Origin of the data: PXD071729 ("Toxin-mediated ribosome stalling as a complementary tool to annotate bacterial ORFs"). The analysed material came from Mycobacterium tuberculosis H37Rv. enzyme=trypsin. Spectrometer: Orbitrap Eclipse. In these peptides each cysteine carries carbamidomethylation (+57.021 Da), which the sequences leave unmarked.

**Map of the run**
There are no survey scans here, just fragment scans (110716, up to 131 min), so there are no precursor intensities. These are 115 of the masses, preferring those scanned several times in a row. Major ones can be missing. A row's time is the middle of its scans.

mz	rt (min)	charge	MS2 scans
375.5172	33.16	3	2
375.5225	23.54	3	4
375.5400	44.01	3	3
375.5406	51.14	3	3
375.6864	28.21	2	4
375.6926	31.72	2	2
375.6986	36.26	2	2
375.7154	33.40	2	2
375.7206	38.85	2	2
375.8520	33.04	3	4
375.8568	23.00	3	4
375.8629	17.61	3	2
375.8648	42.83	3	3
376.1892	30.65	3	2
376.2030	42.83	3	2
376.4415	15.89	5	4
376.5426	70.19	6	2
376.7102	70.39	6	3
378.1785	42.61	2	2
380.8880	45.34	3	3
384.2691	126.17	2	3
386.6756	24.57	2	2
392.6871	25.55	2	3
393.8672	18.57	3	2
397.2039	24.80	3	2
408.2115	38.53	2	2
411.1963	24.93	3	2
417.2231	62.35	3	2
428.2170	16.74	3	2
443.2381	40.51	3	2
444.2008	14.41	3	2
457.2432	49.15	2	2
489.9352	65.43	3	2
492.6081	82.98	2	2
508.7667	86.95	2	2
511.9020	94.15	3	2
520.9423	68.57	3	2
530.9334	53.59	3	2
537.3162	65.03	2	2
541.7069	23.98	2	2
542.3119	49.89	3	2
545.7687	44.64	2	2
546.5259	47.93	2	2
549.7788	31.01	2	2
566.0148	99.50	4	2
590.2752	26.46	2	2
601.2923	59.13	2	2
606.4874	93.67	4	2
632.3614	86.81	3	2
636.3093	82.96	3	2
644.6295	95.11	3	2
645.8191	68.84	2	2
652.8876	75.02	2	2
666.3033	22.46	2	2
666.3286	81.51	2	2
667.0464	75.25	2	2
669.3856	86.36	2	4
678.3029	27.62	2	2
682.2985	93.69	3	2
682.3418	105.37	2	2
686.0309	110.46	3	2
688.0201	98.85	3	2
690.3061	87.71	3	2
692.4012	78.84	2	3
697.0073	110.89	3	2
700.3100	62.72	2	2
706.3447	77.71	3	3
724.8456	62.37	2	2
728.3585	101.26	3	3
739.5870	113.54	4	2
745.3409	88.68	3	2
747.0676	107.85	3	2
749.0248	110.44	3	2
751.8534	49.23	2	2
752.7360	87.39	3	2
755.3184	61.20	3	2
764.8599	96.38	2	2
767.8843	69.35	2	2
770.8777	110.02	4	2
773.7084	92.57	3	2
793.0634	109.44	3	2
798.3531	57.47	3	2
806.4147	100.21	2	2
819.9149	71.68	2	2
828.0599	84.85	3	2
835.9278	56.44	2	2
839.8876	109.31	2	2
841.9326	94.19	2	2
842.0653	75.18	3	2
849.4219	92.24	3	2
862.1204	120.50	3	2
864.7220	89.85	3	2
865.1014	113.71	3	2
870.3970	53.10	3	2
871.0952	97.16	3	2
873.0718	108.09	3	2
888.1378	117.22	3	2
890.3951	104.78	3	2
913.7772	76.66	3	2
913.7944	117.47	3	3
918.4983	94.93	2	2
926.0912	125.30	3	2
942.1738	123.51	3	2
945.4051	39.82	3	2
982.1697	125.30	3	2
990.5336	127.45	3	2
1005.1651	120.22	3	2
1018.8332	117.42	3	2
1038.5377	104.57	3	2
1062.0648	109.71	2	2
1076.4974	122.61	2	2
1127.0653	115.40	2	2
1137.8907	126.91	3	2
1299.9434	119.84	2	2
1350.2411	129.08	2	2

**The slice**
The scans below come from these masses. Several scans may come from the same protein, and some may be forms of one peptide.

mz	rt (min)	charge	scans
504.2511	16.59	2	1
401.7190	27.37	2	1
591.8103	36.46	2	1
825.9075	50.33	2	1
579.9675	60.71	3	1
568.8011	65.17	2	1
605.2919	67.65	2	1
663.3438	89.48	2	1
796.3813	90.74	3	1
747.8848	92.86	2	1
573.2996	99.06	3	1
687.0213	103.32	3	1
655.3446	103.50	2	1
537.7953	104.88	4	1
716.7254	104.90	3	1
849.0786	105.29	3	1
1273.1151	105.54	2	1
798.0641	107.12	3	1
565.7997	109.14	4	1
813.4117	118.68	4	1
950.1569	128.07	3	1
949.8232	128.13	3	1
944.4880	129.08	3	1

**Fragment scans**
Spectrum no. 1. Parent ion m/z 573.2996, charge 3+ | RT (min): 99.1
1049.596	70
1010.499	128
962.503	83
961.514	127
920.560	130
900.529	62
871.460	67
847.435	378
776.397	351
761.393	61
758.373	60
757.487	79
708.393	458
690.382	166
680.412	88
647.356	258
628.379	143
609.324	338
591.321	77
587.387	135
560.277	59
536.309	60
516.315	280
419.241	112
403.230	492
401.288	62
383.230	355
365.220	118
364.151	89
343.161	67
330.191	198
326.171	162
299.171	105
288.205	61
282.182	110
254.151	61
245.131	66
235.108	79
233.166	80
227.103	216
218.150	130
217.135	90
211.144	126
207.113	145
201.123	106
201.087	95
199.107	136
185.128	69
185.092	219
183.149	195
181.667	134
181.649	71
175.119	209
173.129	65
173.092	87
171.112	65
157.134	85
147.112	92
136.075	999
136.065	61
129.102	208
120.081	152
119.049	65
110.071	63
Proposed sequence: PIATPEVYAEMLGQAK - almost certain
Source protein: Fructose-bisphosphate aldolase (fba, P9WQA3)
Fragment ions: 129.102 (y1-H2O) | 136.075 (imm(Y)) | 147.112 (y1) | 157.134 (int(IA-CO)) | 171.112 (int(LG)) | 173.092 (int(AT)) | 183.149 (a2) | 185.128 (int(IA)) | 199.107 (int(TP)) | 201.087 (int(AE)) | 201.123 (y2-NH3) | 207.113 (int(YA-CO)) | 211.144 (b2) | 217.135 (int(ML-CO)) | 218.150 (y2) | 227.103 (int(PE)) | 235.108 (int(YA)) | 245.131 (int(ML)) | 282.182 (b3) | 299.171 (int(LGQ)) | 326.171 (int(PEV)) | 364.151 (int(YAE)) | 365.220 (b4-H2O) | 383.230 (b4) | 403.230 (y4) | 516.315 (y5) | 609.324 (b6) | 647.356 (y6) | 690.382 (b7-H2O) | 708.393 (b7) | 776.397 (y7) | 847.435 (y8) | 871.460 (b8) | 1010.499 (y9)

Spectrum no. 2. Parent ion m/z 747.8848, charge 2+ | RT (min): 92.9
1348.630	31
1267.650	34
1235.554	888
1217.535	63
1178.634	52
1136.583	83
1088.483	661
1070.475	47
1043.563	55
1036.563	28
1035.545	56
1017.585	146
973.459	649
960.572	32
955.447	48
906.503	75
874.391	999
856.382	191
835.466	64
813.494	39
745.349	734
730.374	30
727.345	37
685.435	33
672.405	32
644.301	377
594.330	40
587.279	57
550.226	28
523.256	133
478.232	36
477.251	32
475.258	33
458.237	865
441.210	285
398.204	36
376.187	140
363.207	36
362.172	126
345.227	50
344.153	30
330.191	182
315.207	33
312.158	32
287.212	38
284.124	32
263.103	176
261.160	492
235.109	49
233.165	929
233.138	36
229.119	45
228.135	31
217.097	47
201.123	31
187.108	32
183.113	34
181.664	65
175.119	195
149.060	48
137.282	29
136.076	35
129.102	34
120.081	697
Proposed sequence: GAVMTEAYVIDAVR - highly likely
Source protein: Steroid 3-ketoacyl-CoA thiolase FadA6 (fadA6, I6XHJ3)
Fragment ions: 136.076 (imm(Y)) | 175.119 (y1) | 228.135 (b3) | 345.227 (y3) | 672.405 (y6) | 835.466 (y7) | 906.503 (y8) | 1035.545 (y9) | 1136.583 (y10) | 1267.650 (y11)
Looks chimeric with: FLFDVETGEPGER, 2+, precursor 748.36. Ions: 261.160 (b2) | 458.237 (y4) | 523.256 (b4) | 587.279 (y5) | 644.301 (y6) | 745.349 (y7) | 874.391 (y8) | 973.459 (y9) | 1088.483 (y10) | 1235.554 (y11)

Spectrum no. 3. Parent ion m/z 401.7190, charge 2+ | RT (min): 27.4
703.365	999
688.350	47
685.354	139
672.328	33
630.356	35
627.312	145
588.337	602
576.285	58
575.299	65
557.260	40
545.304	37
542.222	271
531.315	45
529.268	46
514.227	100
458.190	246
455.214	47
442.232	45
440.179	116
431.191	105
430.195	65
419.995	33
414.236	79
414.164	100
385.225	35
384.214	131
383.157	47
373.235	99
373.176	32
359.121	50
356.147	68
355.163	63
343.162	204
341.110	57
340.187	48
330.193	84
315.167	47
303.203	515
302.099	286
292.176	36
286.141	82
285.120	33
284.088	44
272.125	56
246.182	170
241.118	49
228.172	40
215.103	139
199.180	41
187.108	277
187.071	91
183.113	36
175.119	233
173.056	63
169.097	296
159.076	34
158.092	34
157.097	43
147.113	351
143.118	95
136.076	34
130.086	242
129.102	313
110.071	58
Proposed sequence: VDGEVGVK - almost certain
Source protein: Fructose-bisphosphate aldolase (fba, P9WQA3)
Fragment ions: 129.102 (y1-H2O) | 130.086 (y1-NH3) | 147.113 (y1) | 157.097 (int(VG)) | 159.076 (int(GE-CO)) | 173.056 (int(DG)) | 187.071 (int(GE)) | 187.108 (a2) | 215.103 (b2) | 228.172 (y2-H2O) | 246.182 (y2) | 272.125 (b3) | 284.088 (int(DGE-H2O)) | 286.141 (int(GEV)) | 302.099 (int(DGE)) | 303.203 (y3) | 343.162 (int(GEVG)) | 383.157 (b4-H2O) | 531.315 (y5) | 557.260 (b6) | 588.337 (y6) | 685.354 (y7-H2O) | 703.365 (y7)

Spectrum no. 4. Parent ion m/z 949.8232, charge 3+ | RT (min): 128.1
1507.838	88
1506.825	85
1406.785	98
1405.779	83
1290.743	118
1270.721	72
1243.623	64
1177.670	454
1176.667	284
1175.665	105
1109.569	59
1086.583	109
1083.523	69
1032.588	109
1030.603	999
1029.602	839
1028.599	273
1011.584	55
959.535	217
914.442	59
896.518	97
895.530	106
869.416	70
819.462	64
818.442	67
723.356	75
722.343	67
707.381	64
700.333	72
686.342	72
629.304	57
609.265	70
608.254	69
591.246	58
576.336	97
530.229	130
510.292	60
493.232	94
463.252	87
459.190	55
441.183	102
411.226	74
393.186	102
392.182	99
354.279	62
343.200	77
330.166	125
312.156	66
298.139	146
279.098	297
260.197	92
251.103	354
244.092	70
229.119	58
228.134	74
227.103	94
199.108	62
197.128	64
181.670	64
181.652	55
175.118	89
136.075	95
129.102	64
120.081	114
Proposed sequence: TGLAIDDIDTVEINEAFAPVVM[Oxidation]AWLK - about even
Source protein: Steroid 3-ketoacyl-CoA thiolase FadA6 (fadA6, I6XHJ3), if the peptide is right
Fragment ions: 120.081 (imm(F)) | 129.102 (y1-H2O) | 260.197 (y2) | 343.200 (b4) | 686.342 (b7) | 914.442 (b9) | 959.535 (y8) | 1243.623 (b12)
Looks chimeric with: DYLTDLFPILELGTSAK, 2+, precursor 948.50. Ions: 279.098 (b2) | 392.182 (b3) | 463.252 (y5) | 493.232 (b4) | 576.336 (y6) | 608.254 (b5) | 1028.599 (y10) | 1175.665 (y11)

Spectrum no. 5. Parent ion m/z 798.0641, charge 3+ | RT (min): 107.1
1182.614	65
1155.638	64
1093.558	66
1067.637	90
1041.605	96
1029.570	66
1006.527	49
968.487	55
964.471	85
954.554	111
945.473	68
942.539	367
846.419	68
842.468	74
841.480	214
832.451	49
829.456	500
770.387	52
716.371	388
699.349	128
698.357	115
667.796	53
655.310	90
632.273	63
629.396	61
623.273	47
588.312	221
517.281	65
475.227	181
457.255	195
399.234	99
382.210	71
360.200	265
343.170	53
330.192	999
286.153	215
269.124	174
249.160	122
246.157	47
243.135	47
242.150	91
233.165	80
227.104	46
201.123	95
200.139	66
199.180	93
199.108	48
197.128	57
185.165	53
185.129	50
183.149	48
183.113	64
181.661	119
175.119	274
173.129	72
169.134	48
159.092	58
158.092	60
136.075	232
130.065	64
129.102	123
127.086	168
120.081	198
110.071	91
Proposed sequence: LYTSPEDFEKTIEALGAGEHGK - about even
Source protein: Fructose-bisphosphate aldolase (fba, P9WQA3), if the peptide is right
Fragment ions: 110.071 (imm(H)) | 120.081 (imm(F)) | 129.102 (y1-H2O) | 136.075 (imm(Y)) | 249.160 (a2) | 655.310 (y7) | 964.471 (y18²⁺) | 968.487 (y10) | 1182.614 (y12)

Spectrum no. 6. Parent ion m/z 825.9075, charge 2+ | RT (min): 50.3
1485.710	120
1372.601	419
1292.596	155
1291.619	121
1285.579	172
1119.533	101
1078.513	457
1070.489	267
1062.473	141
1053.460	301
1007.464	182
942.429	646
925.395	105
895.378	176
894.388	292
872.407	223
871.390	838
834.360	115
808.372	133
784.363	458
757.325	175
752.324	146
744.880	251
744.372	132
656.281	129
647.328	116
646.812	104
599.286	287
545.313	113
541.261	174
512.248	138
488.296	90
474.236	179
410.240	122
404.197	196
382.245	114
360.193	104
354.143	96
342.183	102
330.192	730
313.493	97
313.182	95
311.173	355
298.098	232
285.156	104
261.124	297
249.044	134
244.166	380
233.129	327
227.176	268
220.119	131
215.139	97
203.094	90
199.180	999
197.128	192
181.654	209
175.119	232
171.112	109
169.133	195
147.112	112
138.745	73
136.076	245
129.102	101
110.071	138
Proposed sequence: YPVNVALHTDHCPK - almost certain
Source protein: Fructose-bisphosphate aldolase (fba, P9WQA3)
Fragment ions: 110.071 (imm(H)) | 129.102 (y1-H2O) | 136.076 (imm(Y)) | 147.112 (y1) | 233.129 (a2) | 244.166 (y2) | 261.124 (b2) | 285.156 (int(NVA)) | 311.173 (int(PVN)) | 342.183 (b3-H2O) | 354.143 (int(HTD)) | 360.193 (b3) | 404.197 (y3) | 410.240 (int(PVNV)) | 474.236 (b4) | 541.261 (y4) | 656.281 (y5) | 744.372 (y13²⁺) | 757.325 (y6) | 894.388 (y7) | 1007.464 (y8) | 1078.513 (y9) | 1291.619 (y11)

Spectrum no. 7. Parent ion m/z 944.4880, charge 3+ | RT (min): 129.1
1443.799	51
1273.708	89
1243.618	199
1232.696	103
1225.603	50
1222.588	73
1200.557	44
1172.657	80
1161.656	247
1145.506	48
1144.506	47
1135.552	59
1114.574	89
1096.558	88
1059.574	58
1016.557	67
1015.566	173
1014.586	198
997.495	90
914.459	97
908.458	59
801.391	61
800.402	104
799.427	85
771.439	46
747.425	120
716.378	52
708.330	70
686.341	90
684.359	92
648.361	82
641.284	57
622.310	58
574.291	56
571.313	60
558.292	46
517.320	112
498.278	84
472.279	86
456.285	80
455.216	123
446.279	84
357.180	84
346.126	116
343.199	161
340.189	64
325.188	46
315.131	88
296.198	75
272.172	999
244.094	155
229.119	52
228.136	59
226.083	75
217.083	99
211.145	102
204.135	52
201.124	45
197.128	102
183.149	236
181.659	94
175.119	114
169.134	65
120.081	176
Proposed sequence: TGLAIDDIDTVEINEAFAPVVMAWLK - almost certain
Source protein: Steroid 3-ketoacyl-CoA thiolase FadA6 (fadA6, I6XHJ3)
Fragment ions: 120.081 (imm(F)) | 296.198 (int(PVV)) | 315.131 (int(NEA)) | 325.188 (b4-H2O) | 343.199 (b4) | 357.180 (int(EIN)) | 446.279 (y3) | 456.285 (b5) | 472.279 (y8²⁺) | 498.278 (int(PVVMA)) | 517.320 (y4) | 571.313 (b6) | 648.361 (y5) | 684.359 (int(PVVMAW)) | 686.341 (b7) | 747.425 (y6) | 799.427 (b8) | 914.459 (b9) | 997.495 (b10-H2O) | 1014.586 (y9) | 1096.558 (b11-H2O) | 1114.574 (b11) | 1161.656 (y10) | 1225.603 (b12-H2O) | 1232.696 (y11) | 1243.618 (b12)

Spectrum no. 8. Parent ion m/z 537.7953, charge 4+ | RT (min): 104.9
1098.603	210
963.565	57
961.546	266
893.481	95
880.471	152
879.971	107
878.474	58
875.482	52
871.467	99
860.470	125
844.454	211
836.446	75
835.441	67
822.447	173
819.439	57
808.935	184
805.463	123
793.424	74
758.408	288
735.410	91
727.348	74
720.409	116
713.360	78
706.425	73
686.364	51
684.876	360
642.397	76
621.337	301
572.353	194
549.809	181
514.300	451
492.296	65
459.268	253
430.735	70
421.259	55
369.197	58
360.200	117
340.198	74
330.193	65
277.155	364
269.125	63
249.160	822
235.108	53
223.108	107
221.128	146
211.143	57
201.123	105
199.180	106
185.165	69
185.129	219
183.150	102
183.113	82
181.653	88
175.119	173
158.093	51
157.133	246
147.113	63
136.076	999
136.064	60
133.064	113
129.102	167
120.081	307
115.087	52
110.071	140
Proposed sequence: YLLAATFGNVHGVYKPGNVK - almost certain
Source protein: Fructose-bisphosphate aldolase (fba, P9WQA3)
Fragment ions: 110.071 (imm(H)) | 120.081 (imm(F)) | 129.102 (y1-H2O) | 136.076 (imm(Y)) | 147.113 (y1) | 157.133 (int(LA-CO)) | 185.129 (int(LA)) | 249.160 (a2) | 269.125 (int(PGN)) | 277.155 (b2) | 514.300 (y5) | 549.809 (y10²⁺) | 642.397 (y6) | 684.876 (y13²⁺) | 758.408 (y14²⁺) | 805.463 (y7) | 808.935 (y15²⁺) | 819.439 (b8-H2O) | 835.441 (y16-H2O²⁺) | 844.454 (y16²⁺) | 871.467 (y17-NH3²⁺) | 879.971 (y17²⁺) | 880.471 (y17²⁺+i) | 961.546 (y9) | 1098.603 (y10)
Looks chimeric with: HIVAAEVASYLVGQR, 3+, precursor 538.30. Ions: 175.119 (y1) | 360.200 (y3) | 421.259 (b4) | 459.268 (y4) | 492.296 (b5) | 572.353 (y5) | 621.337 (b6) | 720.409 (b7) | 822.447 (y7) | 878.474 (b9) | 893.481 (y8)

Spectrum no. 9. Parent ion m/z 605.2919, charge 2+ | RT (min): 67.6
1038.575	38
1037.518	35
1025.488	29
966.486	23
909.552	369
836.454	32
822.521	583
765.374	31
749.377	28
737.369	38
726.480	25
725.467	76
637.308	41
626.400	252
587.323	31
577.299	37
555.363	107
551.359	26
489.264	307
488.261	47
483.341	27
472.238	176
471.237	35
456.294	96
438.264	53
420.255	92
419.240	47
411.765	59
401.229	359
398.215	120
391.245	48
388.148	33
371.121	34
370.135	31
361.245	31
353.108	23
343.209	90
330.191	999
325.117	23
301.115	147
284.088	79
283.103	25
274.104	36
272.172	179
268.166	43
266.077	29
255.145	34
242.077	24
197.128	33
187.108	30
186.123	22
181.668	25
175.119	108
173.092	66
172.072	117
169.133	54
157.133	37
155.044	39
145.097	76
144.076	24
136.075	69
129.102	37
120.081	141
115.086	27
Proposed sequence: unidentified
Seems to contain ions of: NGESPVAVLAPR, 2+, precursor 605.33. Ions: 172.072 (b2) | 175.119 (y1) | 272.172 (y2) | 301.115 (b3) | 343.209 (y3) | 388.148 (b4) | 456.294 (y4) | 555.363 (y5) | 626.400 (y6) | 725.467 (y7) | 822.521 (y8) | 909.552 (y9)

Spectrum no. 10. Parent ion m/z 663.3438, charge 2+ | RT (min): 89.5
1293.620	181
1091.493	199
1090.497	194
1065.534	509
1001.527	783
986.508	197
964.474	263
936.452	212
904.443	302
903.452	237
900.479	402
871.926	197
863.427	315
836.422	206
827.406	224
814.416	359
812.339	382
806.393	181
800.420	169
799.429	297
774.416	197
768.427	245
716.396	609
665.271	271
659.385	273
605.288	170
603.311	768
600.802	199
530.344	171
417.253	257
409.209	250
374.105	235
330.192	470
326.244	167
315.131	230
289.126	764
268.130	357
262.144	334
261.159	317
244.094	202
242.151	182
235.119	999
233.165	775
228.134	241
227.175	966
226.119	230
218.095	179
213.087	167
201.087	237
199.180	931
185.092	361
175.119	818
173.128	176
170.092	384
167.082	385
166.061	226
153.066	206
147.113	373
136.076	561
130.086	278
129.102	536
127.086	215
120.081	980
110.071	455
Proposed sequence: LFTTM[Oxidation]LGELER - almost certain
Source protein: Steroid 3-ketoacyl-CoA thiolase FadA6 (fadA6, I6XHJ3)
Fragment ions: 120.081 (imm(F)) | 175.119 (y1) | 233.165 (a2) | 261.159 (b2) | 417.253 (y3) | 603.311 (y5) | 716.396 (y6) | 799.429 (y7-CH4SO) | 863.427 (y7) | 900.479 (y8-CH4SO) | 964.474 (y8) | 1001.527 (y9-CH4SO) | 1065.534 (y9)
Looks chimeric with: AGLAAGQKPTAVIFGCADSR, 3+, precursor 664.01. Ions: 242.151 (b3) | 665.271 (y6) | 812.339 (y7) | 1293.620 (y12)

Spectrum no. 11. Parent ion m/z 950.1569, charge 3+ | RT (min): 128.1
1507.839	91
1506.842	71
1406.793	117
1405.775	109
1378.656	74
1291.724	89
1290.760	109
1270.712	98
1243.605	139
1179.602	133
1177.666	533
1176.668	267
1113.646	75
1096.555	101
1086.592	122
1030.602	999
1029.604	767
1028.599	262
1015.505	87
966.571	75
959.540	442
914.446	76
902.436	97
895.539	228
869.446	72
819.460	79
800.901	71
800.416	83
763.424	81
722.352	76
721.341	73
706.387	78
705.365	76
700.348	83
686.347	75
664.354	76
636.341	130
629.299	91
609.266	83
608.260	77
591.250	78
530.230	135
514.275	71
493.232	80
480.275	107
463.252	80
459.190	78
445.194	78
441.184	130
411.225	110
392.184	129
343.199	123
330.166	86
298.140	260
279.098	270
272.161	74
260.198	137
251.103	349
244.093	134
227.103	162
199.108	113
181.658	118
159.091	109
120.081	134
Proposed sequence: TGLAIDDIDTVEINEAFAPVVM[Oxidation]AWLK selected as M+1 - highly likely / TGLAIDDIDTVEINEAFAPVVMAW[Oxidation]LK selected as M+1 - less likely
Source protein: Steroid 3-ketoacyl-CoA thiolase FadA6 (fadA6, I6XHJ3)
Fragment ions (best match): 120.081 (imm(F)) | 159.091 (imm(W)) | 260.198 (y2) | 272.161 (b3) | 330.166 (int(IDT)) | 343.199 (b4) | 445.194 (int(DIDT)) | 480.275 (y8²⁺) | 514.275 (int(PVVM[Oxidation]A)) | 664.354 (y5) | 686.347 (b7) | 700.348 (int(PVVM[Oxidation]AW)) | 763.424 (y6) | 895.539 (y8-CH4SO) | 914.446 (b9) | 959.540 (y8) | 1015.505 (b10) | 1096.555 (b11-H2O) | 1113.646 (y10-CH4SO) | 1177.666 (y10) | 1243.605 (b12)

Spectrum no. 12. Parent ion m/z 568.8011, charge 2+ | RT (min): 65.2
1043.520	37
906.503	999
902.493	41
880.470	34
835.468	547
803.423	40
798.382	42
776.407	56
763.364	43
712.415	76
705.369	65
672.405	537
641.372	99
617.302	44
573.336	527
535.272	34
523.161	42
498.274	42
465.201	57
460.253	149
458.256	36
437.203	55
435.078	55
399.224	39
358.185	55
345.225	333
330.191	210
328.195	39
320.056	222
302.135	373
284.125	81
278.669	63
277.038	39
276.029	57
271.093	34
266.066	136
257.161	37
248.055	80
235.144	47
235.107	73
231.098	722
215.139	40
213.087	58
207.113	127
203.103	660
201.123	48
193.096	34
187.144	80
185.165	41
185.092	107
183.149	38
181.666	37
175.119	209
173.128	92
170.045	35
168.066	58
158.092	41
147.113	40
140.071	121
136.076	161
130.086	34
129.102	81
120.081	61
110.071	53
Compared with scan 2, this peptide measures about 358.17 Da lighter. The peaks in common include that scan's y1, y3, y6, y7 and y8.
Proposed sequence: TEAYVIDAVR - almost certain
Source protein: Steroid 3-ketoacyl-CoA thiolase FadA6 (fadA6, I6XHJ3)
Fragment ions: 136.076 (imm(Y)) | 158.092 (y1-NH3) | 175.119 (y1) | 203.103 (a2) | 207.113 (int(AY-CO)) | 213.087 (b2-H2O) | 231.098 (b2) | 235.107 (int(AY)) | 257.161 (y2-NH3) | 284.125 (b3-H2O) | 302.135 (b3) | 328.195 (y3-NH3) | 345.225 (y3) | 399.224 (int(VIDA)) | 437.203 (a4) | 460.253 (y4) | 465.201 (b4) | 573.336 (y5) | 672.405 (y6) | 835.468 (y7) | 906.503 (y8)

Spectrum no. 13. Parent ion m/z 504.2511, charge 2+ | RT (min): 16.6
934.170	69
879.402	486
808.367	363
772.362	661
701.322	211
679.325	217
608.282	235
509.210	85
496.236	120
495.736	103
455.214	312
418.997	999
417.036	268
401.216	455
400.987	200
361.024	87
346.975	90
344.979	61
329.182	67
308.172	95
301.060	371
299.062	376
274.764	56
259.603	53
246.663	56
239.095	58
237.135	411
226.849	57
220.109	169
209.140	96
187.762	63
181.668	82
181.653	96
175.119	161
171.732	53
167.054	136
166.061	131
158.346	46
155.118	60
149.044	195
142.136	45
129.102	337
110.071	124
Proposed sequence: KAEASMSQR - almost certain
Source protein: Fructose-bisphosphate aldolase (fba, P9WQA3)
Fragment ions: 175.119 (y1) | 329.182 (b3) | 495.736 (prec-NH3²⁺) | 496.236 (prec-NH3²⁺+i) | 608.282 (y5) | 679.325 (y6) | 808.367 (y7) | 879.402 (y8)

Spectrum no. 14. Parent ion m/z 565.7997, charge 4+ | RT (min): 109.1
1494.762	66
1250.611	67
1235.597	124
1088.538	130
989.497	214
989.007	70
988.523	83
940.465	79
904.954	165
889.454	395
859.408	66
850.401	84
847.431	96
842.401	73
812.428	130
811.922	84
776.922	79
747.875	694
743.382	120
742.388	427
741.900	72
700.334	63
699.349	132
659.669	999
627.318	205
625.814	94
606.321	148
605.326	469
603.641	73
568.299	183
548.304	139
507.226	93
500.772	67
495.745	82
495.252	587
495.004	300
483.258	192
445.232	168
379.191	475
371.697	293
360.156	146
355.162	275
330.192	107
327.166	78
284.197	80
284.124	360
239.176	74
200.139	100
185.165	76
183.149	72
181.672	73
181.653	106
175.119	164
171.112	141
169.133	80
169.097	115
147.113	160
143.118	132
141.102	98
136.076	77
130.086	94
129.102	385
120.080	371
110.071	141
Proposed sequence: LGLPADAKPFDFVFHGGSGSLK - almost certain
Source protein: Fructose-bisphosphate aldolase (fba, P9WQA3)
Fragment ions: 110.071 (imm(H)) | 120.080 (imm(F)) | 129.102 (y1-H2O) | 130.086 (y1-NH3) | 141.102 (int(PA-CO)) | 143.118 (a2) | 147.113 (y1) | 169.097 (int(PA)) | 171.112 (b2) | 200.139 (int(AK)) | 284.124 (int(PAD)) | 284.197 (b3) | 355.162 (int(PADA)) | 360.156 (int(PFD)) | 371.697 (y8²⁺) | 445.232 (y9²⁺) | 483.258 (int(PADAK)) | 495.004 (y19⁴⁺) | 495.252 (y19⁴⁺+i) | 507.226 (int(PFDF)) | 548.304 (y6) | 568.299 (y11²⁺) | 603.641 (y17³⁺) | 605.326 (y7) | 625.814 (y12²⁺) | 627.318 (y18³⁺) | 659.669 (y19³⁺) | 699.349 (y13²⁺) | 742.388 (y8) | 747.875 (y14²⁺) | 811.922 (y15²⁺) | 812.428 (y15²⁺+i) | 847.431 (y16²⁺) | 889.454 (y9) | 904.954 (y17²⁺) | 940.465 (y18²⁺) | 988.523 (y10) | 989.007 (y19²⁺) | 1250.611 (y12)

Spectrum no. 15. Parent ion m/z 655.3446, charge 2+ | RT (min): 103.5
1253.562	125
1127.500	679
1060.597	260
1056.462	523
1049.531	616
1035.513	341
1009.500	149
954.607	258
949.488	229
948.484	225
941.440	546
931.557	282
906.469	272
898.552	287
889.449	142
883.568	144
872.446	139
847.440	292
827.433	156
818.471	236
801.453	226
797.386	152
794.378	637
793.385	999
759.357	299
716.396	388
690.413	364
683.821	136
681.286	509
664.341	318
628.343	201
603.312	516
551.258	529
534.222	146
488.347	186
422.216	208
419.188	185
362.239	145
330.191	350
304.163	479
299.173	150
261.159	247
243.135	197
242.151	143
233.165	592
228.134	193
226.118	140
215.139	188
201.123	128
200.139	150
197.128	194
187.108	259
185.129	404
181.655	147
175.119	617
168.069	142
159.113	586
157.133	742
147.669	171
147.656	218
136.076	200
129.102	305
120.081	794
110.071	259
Against scan 10, the neutral mass is about 16.00 Da lighter. Shared peaks include scan 10's b2, y1, y5 and y6. Moved by the same mass: scan 10's y7 to 847.440, y8 to 948.484, y9 to 1049.531.
Proposed sequence: LFTTMLGELER - almost certain
Source protein: Steroid 3-ketoacyl-CoA thiolase FadA6 (fadA6, I6XHJ3)
Fragment ions: 120.081 (imm(F)) | 175.119 (y1) | 233.165 (a2) | 261.159 (b2) | 304.163 (y2) | 603.312 (y5) | 716.396 (y6) | 847.440 (y7) | 948.484 (y8) | 949.488 (y8+i) | 1049.531 (y9)
Looks chimeric with: HGVQELEIELQSQLSKK, 3+, precursor 656.03. Ions: 362.239 (y3) | 422.216 (b4) | 551.258 (b5) | 664.341 (b6) | 690.413 (y6) | 793.385 (b7) | 818.471 (y7) | 906.469 (b8) | 931.557 (y8) | 1035.513 (b9) | 1060.597 (y9)

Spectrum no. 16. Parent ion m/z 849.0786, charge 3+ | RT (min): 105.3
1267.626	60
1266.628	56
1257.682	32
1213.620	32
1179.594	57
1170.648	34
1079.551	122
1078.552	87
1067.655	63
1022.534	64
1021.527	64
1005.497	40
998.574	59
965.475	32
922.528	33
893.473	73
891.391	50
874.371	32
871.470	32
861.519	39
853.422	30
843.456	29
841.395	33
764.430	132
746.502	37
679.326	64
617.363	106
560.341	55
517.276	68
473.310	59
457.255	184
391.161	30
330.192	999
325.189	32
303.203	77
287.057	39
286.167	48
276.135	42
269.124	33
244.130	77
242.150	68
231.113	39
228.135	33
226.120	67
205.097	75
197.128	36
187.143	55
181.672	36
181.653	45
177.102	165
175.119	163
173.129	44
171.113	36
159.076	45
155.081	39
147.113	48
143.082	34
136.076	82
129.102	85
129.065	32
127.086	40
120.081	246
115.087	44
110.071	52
Proposed sequence: GFADAGSDGIIQFSTGGAEFGSGLGVK - almost certain
Source protein: Fructose-bisphosphate aldolase (fba, P9WQA3)
Fragment ions: 120.081 (imm(F)) | 129.102 (y1-H2O) | 147.113 (y1) | 177.102 (a2) | 205.097 (b2) | 228.135 (int(GLG)) | 276.135 (b3) | 303.203 (y3) | 391.161 (b4) | 473.310 (y5) | 560.341 (y6) | 617.363 (y7) | 764.430 (y8) | 891.391 (b10) | 893.473 (y9) | 1005.497 (y21-NH3²⁺) | 1021.527 (y11) | 1022.534 (y11+i) | 1078.552 (y12) | 1179.594 (y13) | 1266.628 (y14) | 1267.626 (y14+i)

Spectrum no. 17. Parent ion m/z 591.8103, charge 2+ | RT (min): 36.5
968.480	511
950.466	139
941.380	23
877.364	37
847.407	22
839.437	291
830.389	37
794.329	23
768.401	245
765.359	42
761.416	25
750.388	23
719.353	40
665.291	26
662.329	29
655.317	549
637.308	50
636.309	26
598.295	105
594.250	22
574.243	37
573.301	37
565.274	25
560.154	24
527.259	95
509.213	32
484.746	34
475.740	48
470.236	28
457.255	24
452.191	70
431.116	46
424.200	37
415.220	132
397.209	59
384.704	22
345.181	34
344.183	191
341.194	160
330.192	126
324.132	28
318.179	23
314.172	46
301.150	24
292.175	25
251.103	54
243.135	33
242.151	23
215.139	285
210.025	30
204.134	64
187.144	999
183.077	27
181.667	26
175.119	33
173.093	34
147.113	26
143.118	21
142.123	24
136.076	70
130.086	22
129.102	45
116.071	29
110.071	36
Proposed sequence: TIEALGAGEHGK - almost certain
Source protein: Fructose-bisphosphate aldolase (fba, P9WQA3)
Fragment ions: 110.071 (imm(H)) | 129.102 (y1-H2O) | 130.086 (y1-NH3) | 147.113 (y1) | 187.144 (a2) | 204.134 (y2) | 215.139 (b2) | 242.151 (int(ALG)) | 243.135 (int(IE)) | 314.172 (int(IEA)) | 324.132 (int(GEH)) | 341.194 (y3) | 344.183 (b3) | 384.704 (y8²⁺) | 397.209 (b4-H2O) | 415.220 (b4) | 470.236 (y4) | 475.740 (y10-H2O²⁺) | 484.746 (y10²⁺) | 527.259 (y5) | 598.295 (y6) | 637.308 (y7-H2O) | 655.317 (y7) | 750.388 (y8-H2O) | 768.401 (y8) | 839.437 (y9) | 950.466 (y10-H2O) | 968.480 (y10)

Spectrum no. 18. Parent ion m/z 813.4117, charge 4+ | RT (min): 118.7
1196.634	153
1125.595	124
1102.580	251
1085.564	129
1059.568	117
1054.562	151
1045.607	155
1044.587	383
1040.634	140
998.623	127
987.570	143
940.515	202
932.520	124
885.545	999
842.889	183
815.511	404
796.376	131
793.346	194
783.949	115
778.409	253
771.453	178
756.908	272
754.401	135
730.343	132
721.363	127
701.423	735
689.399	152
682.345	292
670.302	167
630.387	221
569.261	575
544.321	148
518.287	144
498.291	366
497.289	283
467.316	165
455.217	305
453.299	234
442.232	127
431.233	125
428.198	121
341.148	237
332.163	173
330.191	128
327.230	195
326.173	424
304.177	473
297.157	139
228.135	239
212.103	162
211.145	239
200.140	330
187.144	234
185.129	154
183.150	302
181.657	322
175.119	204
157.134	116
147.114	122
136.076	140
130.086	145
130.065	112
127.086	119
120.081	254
Proposed sequence: GGNPLFQSHMWDGSAVPIDENLAIAQELLK - highly likely
Source protein: Fructose-bisphosphate aldolase (fba, P9WQA3)
Fragment ions: 120.081 (imm(F)) | 130.086 (y1-NH3) | 147.114 (y1) | 187.144 (y3²⁺) | 326.173 (int(PID)) | 442.232 (int(IAQE)) | 455.217 (int(PIDE)) | 569.261 (b6-NH3) | 630.387 (y5) | 682.345 (int(PIDENL)) | 701.423 (y6) | 783.949 (y14²⁺) | 793.346 (b15²⁺) | 842.889 (b16²⁺) | 885.545 (y8) | 932.520 (y18-NH3²⁺) | 998.623 (y9)

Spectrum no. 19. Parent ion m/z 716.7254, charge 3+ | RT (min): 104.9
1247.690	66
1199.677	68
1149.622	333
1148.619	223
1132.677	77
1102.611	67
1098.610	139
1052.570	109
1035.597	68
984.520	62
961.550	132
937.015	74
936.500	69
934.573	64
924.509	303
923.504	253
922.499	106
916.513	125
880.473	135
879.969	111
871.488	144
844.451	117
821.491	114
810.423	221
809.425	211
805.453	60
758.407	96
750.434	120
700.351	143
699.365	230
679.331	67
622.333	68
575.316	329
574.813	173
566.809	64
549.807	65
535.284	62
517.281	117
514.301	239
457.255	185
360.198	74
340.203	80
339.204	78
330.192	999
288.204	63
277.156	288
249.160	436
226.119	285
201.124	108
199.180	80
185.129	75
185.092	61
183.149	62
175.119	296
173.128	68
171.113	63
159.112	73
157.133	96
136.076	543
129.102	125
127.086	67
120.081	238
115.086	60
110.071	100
The same neutral mass as scan 8, at another charge and at about the same time. Recurring here: scan 8's y5, y7, y9, y10, y10²⁺, y14²⁺, y16²⁺ and y17²⁺.
Proposed sequence: YLLAATFGNVHGVYKPGNVK - highly likely
Source protein: Fructose-bisphosphate aldolase (fba, P9WQA3)
Fragment ions: 110.071 (imm(H)) | 120.081 (imm(F)) | 129.102 (y1-H2O) | 136.076 (imm(Y)) | 249.160 (a2) | 277.156 (b2) | 514.301 (y5) | 549.807 (y10²⁺) | 758.407 (y14²⁺) | 805.453 (y7) | 809.425 (b15-NH3²⁺) | 844.451 (y16²⁺) | 879.969 (y17²⁺) | 880.473 (y17²⁺+i) | 936.500 (y18²⁺) | 961.550 (y9) | 1098.610 (y10)

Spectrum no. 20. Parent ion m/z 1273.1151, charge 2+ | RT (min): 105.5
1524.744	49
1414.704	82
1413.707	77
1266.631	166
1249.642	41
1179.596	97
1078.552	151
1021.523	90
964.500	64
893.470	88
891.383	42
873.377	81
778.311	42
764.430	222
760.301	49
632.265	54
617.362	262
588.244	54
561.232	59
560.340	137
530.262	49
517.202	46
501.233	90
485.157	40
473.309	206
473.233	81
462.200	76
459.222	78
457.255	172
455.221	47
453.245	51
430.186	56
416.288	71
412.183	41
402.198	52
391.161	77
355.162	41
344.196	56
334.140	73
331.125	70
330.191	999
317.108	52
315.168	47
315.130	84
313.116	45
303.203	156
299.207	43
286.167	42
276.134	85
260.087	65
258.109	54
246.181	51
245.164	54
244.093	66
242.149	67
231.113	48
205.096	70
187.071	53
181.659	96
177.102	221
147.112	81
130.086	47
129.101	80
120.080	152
The same neutral mass as scan 16, in a different charge state and at about the same time. Recurring here: scan 16's y6, y7, y8, y9, y11, y12, y13 and y14.
Proposed sequence: GFADAGSDGIIQFSTGGAEFGSGLGVK - almost certain
Source protein: Fructose-bisphosphate aldolase (fba, P9WQA3)
Fragment ions: 120.080 (imm(F)) | 129.101 (y1-H2O) | 130.086 (y1-NH3) | 147.112 (y1) | 177.102 (a2) | 187.071 (int(AD)) | 205.096 (b2) | 242.149 (int(IQ)) | 244.093 (int(DAG)) | 246.181 (y2) | 258.109 (int(ADA)) | 260.087 (int(GSD)) | 276.134 (b3) | 303.203 (y3) | 315.130 (int(ADAG)) | 315.168 (int(GSGL)) | 317.108 (int(GSDG)) | 331.125 (int(DAGS)) | 334.140 (int(FAD)) | 391.161 (b4) | 416.288 (y4) | 462.200 (b5) | 473.309 (y5) | 560.340 (y6) | 588.244 (b7-H2O) | 617.362 (y7) | 764.430 (y8) | 873.377 (b10-H2O) | 891.383 (b10) | 893.470 (y9) | 964.500 (y10) | 1021.523 (y11) | 1078.552 (y12) | 1179.596 (y13) | 1266.631 (y14) | 1413.707 (y15) | 1414.704 (y15+i) | 1524.744 (y16-NH3)

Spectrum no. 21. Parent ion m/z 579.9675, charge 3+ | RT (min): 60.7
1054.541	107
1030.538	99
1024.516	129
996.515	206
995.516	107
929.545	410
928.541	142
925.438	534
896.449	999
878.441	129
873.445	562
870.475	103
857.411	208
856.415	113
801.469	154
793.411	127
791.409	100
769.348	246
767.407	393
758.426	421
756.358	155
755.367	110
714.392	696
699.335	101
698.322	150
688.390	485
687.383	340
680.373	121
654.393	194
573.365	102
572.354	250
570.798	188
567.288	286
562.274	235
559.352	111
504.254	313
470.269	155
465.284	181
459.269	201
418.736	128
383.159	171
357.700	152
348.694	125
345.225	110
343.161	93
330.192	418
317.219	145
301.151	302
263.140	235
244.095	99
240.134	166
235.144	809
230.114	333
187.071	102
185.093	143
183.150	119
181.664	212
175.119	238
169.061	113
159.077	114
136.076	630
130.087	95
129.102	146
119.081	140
Proposed sequence: PRVDDDAVGVPLTGNGR - highly likely
Source protein: Steroid 3-ketoacyl-CoA thiolase FadA6 (fadA6, I6XHJ3)
Fragment ions: 175.119 (y1) | 348.694 (y7-H2O²⁺) | 357.700 (y7²⁺) | 504.254 (y5) | 698.322 (b6) | 714.392 (y7) | 769.348 (b7) | 870.475 (y9) | 925.438 (b9) | 996.515 (a10) | 1024.516 (b10)

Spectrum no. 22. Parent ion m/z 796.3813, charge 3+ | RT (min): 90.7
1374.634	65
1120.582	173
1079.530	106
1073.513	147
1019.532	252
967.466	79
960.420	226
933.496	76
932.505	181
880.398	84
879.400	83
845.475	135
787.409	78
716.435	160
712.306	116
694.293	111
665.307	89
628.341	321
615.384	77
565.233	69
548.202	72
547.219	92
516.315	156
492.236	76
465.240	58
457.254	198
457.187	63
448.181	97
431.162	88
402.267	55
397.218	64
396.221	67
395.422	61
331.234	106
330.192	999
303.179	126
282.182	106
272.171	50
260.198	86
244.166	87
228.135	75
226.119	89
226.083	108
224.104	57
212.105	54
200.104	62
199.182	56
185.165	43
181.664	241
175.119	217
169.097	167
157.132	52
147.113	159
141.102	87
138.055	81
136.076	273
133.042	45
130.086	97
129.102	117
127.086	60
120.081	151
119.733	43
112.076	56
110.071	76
Proposed sequence: QN[Deamidated]SYAFPAINCTSSETVNAAIK - about even / Q[Deamidated]NSYAFPAINCTSSETVNAAIK - about even
Source protein: Fructose-bisphosphate aldolase (fba, P9WQA3)
Fragment ions (best match): 120.081 (imm(F)) | 129.102 (y1-H2O) | 130.086 (y1-NH3) | 133.042 (imm(C(cam))) | 136.076 (imm(Y)) | 147.113 (y1) | 226.083 (b2-H2O) | 260.198 (y2) | 282.182 (int(PAI)) | 331.234 (y3) | 402.267 (y4) | 516.315 (y5) | 547.219 (b5-H2O) | 548.202 (b5-NH3) | 565.233 (b5) | 615.384 (y6) | 694.293 (b6-H2O) | 712.306 (b6) | 716.435 (y7) | 845.475 (y8) | 880.398 (b8) | 932.505 (y9) | 1019.532 (y10) | 1120.582 (y11)

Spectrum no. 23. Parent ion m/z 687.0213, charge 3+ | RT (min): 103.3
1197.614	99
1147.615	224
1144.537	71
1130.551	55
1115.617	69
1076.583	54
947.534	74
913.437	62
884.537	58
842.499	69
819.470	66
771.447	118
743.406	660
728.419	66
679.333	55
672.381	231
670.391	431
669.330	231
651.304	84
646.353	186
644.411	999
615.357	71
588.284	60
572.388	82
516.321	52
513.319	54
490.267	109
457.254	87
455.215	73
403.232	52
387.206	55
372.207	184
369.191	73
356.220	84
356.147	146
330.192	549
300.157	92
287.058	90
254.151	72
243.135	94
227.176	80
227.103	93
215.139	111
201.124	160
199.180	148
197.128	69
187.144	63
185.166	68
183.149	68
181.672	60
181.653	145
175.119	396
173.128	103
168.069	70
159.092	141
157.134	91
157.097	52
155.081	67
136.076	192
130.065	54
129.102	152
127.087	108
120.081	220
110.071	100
Proposed sequence: LSWLAAGYPEEVPGVTVDR - highly likely
Source protein: Steroid 3-ketoacyl-CoA thiolase FadA6 (fadA6, I6XHJ3)
Fragment ions: 136.076 (imm(Y)) | 159.092 (imm(W)) | 173.128 (a2) | 175.119 (y1) | 201.124 (b2) | 254.151 (int(VPG)) | 356.147 (int(PEE)) | 369.191 (b3-H2O) | 372.207 (y7²⁺) | 387.206 (b3) | 455.215 (int(PEEV)) | 490.267 (y4) | 646.353 (y6) | 743.406 (y7) | 1197.614 (y11)

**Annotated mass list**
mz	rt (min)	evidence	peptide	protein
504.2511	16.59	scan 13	KAEASMSQR	fba
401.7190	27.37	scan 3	VDGEVGVK	fba
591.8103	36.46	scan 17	TIEALGAGEHGK	fba
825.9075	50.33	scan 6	YPVNVALHTDHCPK	fba
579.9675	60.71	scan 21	PRVDDDAVGVPLTGNGR	fadA6
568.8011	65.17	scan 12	TEAYVIDAVR	fadA6
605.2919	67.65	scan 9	unknown	-
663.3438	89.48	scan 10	LFTTM[Oxidation]LGELER	fadA6
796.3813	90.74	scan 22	QN[Deamidated]SYAFPAINCTSSETVNAAIK (site uncertain)	fba
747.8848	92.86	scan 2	GAVMTEAYVIDAVR	fadA6
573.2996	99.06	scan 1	PIATPEVYAEMLGQAK	fba
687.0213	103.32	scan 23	LSWLAAGYPEEVPGVTVDR	fadA6
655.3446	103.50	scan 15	LFTTMLGELER	fadA6
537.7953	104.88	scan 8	YLLAATFGNVHGVYKPGNVK	fba
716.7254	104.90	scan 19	YLLAATFGNVHGVYKPGNVK	fba
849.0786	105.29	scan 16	GFADAGSDGIIQFSTGGAEFGSGLGVK	fba
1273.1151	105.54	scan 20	GFADAGSDGIIQFSTGGAEFGSGLGVK	fba
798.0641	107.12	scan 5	LYTSPEDFEKTIEALGAGEHGK (uncertain)	fba, if the peptide is right
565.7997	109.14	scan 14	LGLPADAKPFDFVFHGGSGSLK	fba
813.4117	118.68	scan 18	GGNPLFQSHMWDGSAVPIDENLAIAQELLK	fba
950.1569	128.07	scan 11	TGLAIDDIDTVEINEAFAPVVM[Oxidation]AWLK selected as M+1 (site uncertain)	fadA6
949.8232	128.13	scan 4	TGLAIDDIDTVEINEAFAPVVM[Oxidation]AWLK (uncertain)	fadA6, if the peptide is right
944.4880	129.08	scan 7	TGLAIDDIDTVEINEAFAPVVMAWLK	fadA6

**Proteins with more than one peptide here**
- Scans 1, 3, 6, 8, 13, 14, 16, 17, 18, 19, 20 and 22: 10 peptides of Fructose-bisphosphate aldolase (fba, P9WQA3). These scans cover residues 2-66, 86-99, 120-149, 190-221, 238-259, 301-308 and 319-327 of its 344 residues. Scan 5 may belong here too.
- Scans 2, 7, 10, 11, 12, 15, 21 and 23: 6 peptides of Steroid 3-ketoacyl-CoA thiolase FadA6 (fadA6, I6XHJ3). These scans cover residues 2-32, 90-108, 318-343 and 372-382 of its 407 residues. Scan 4 may belong here too.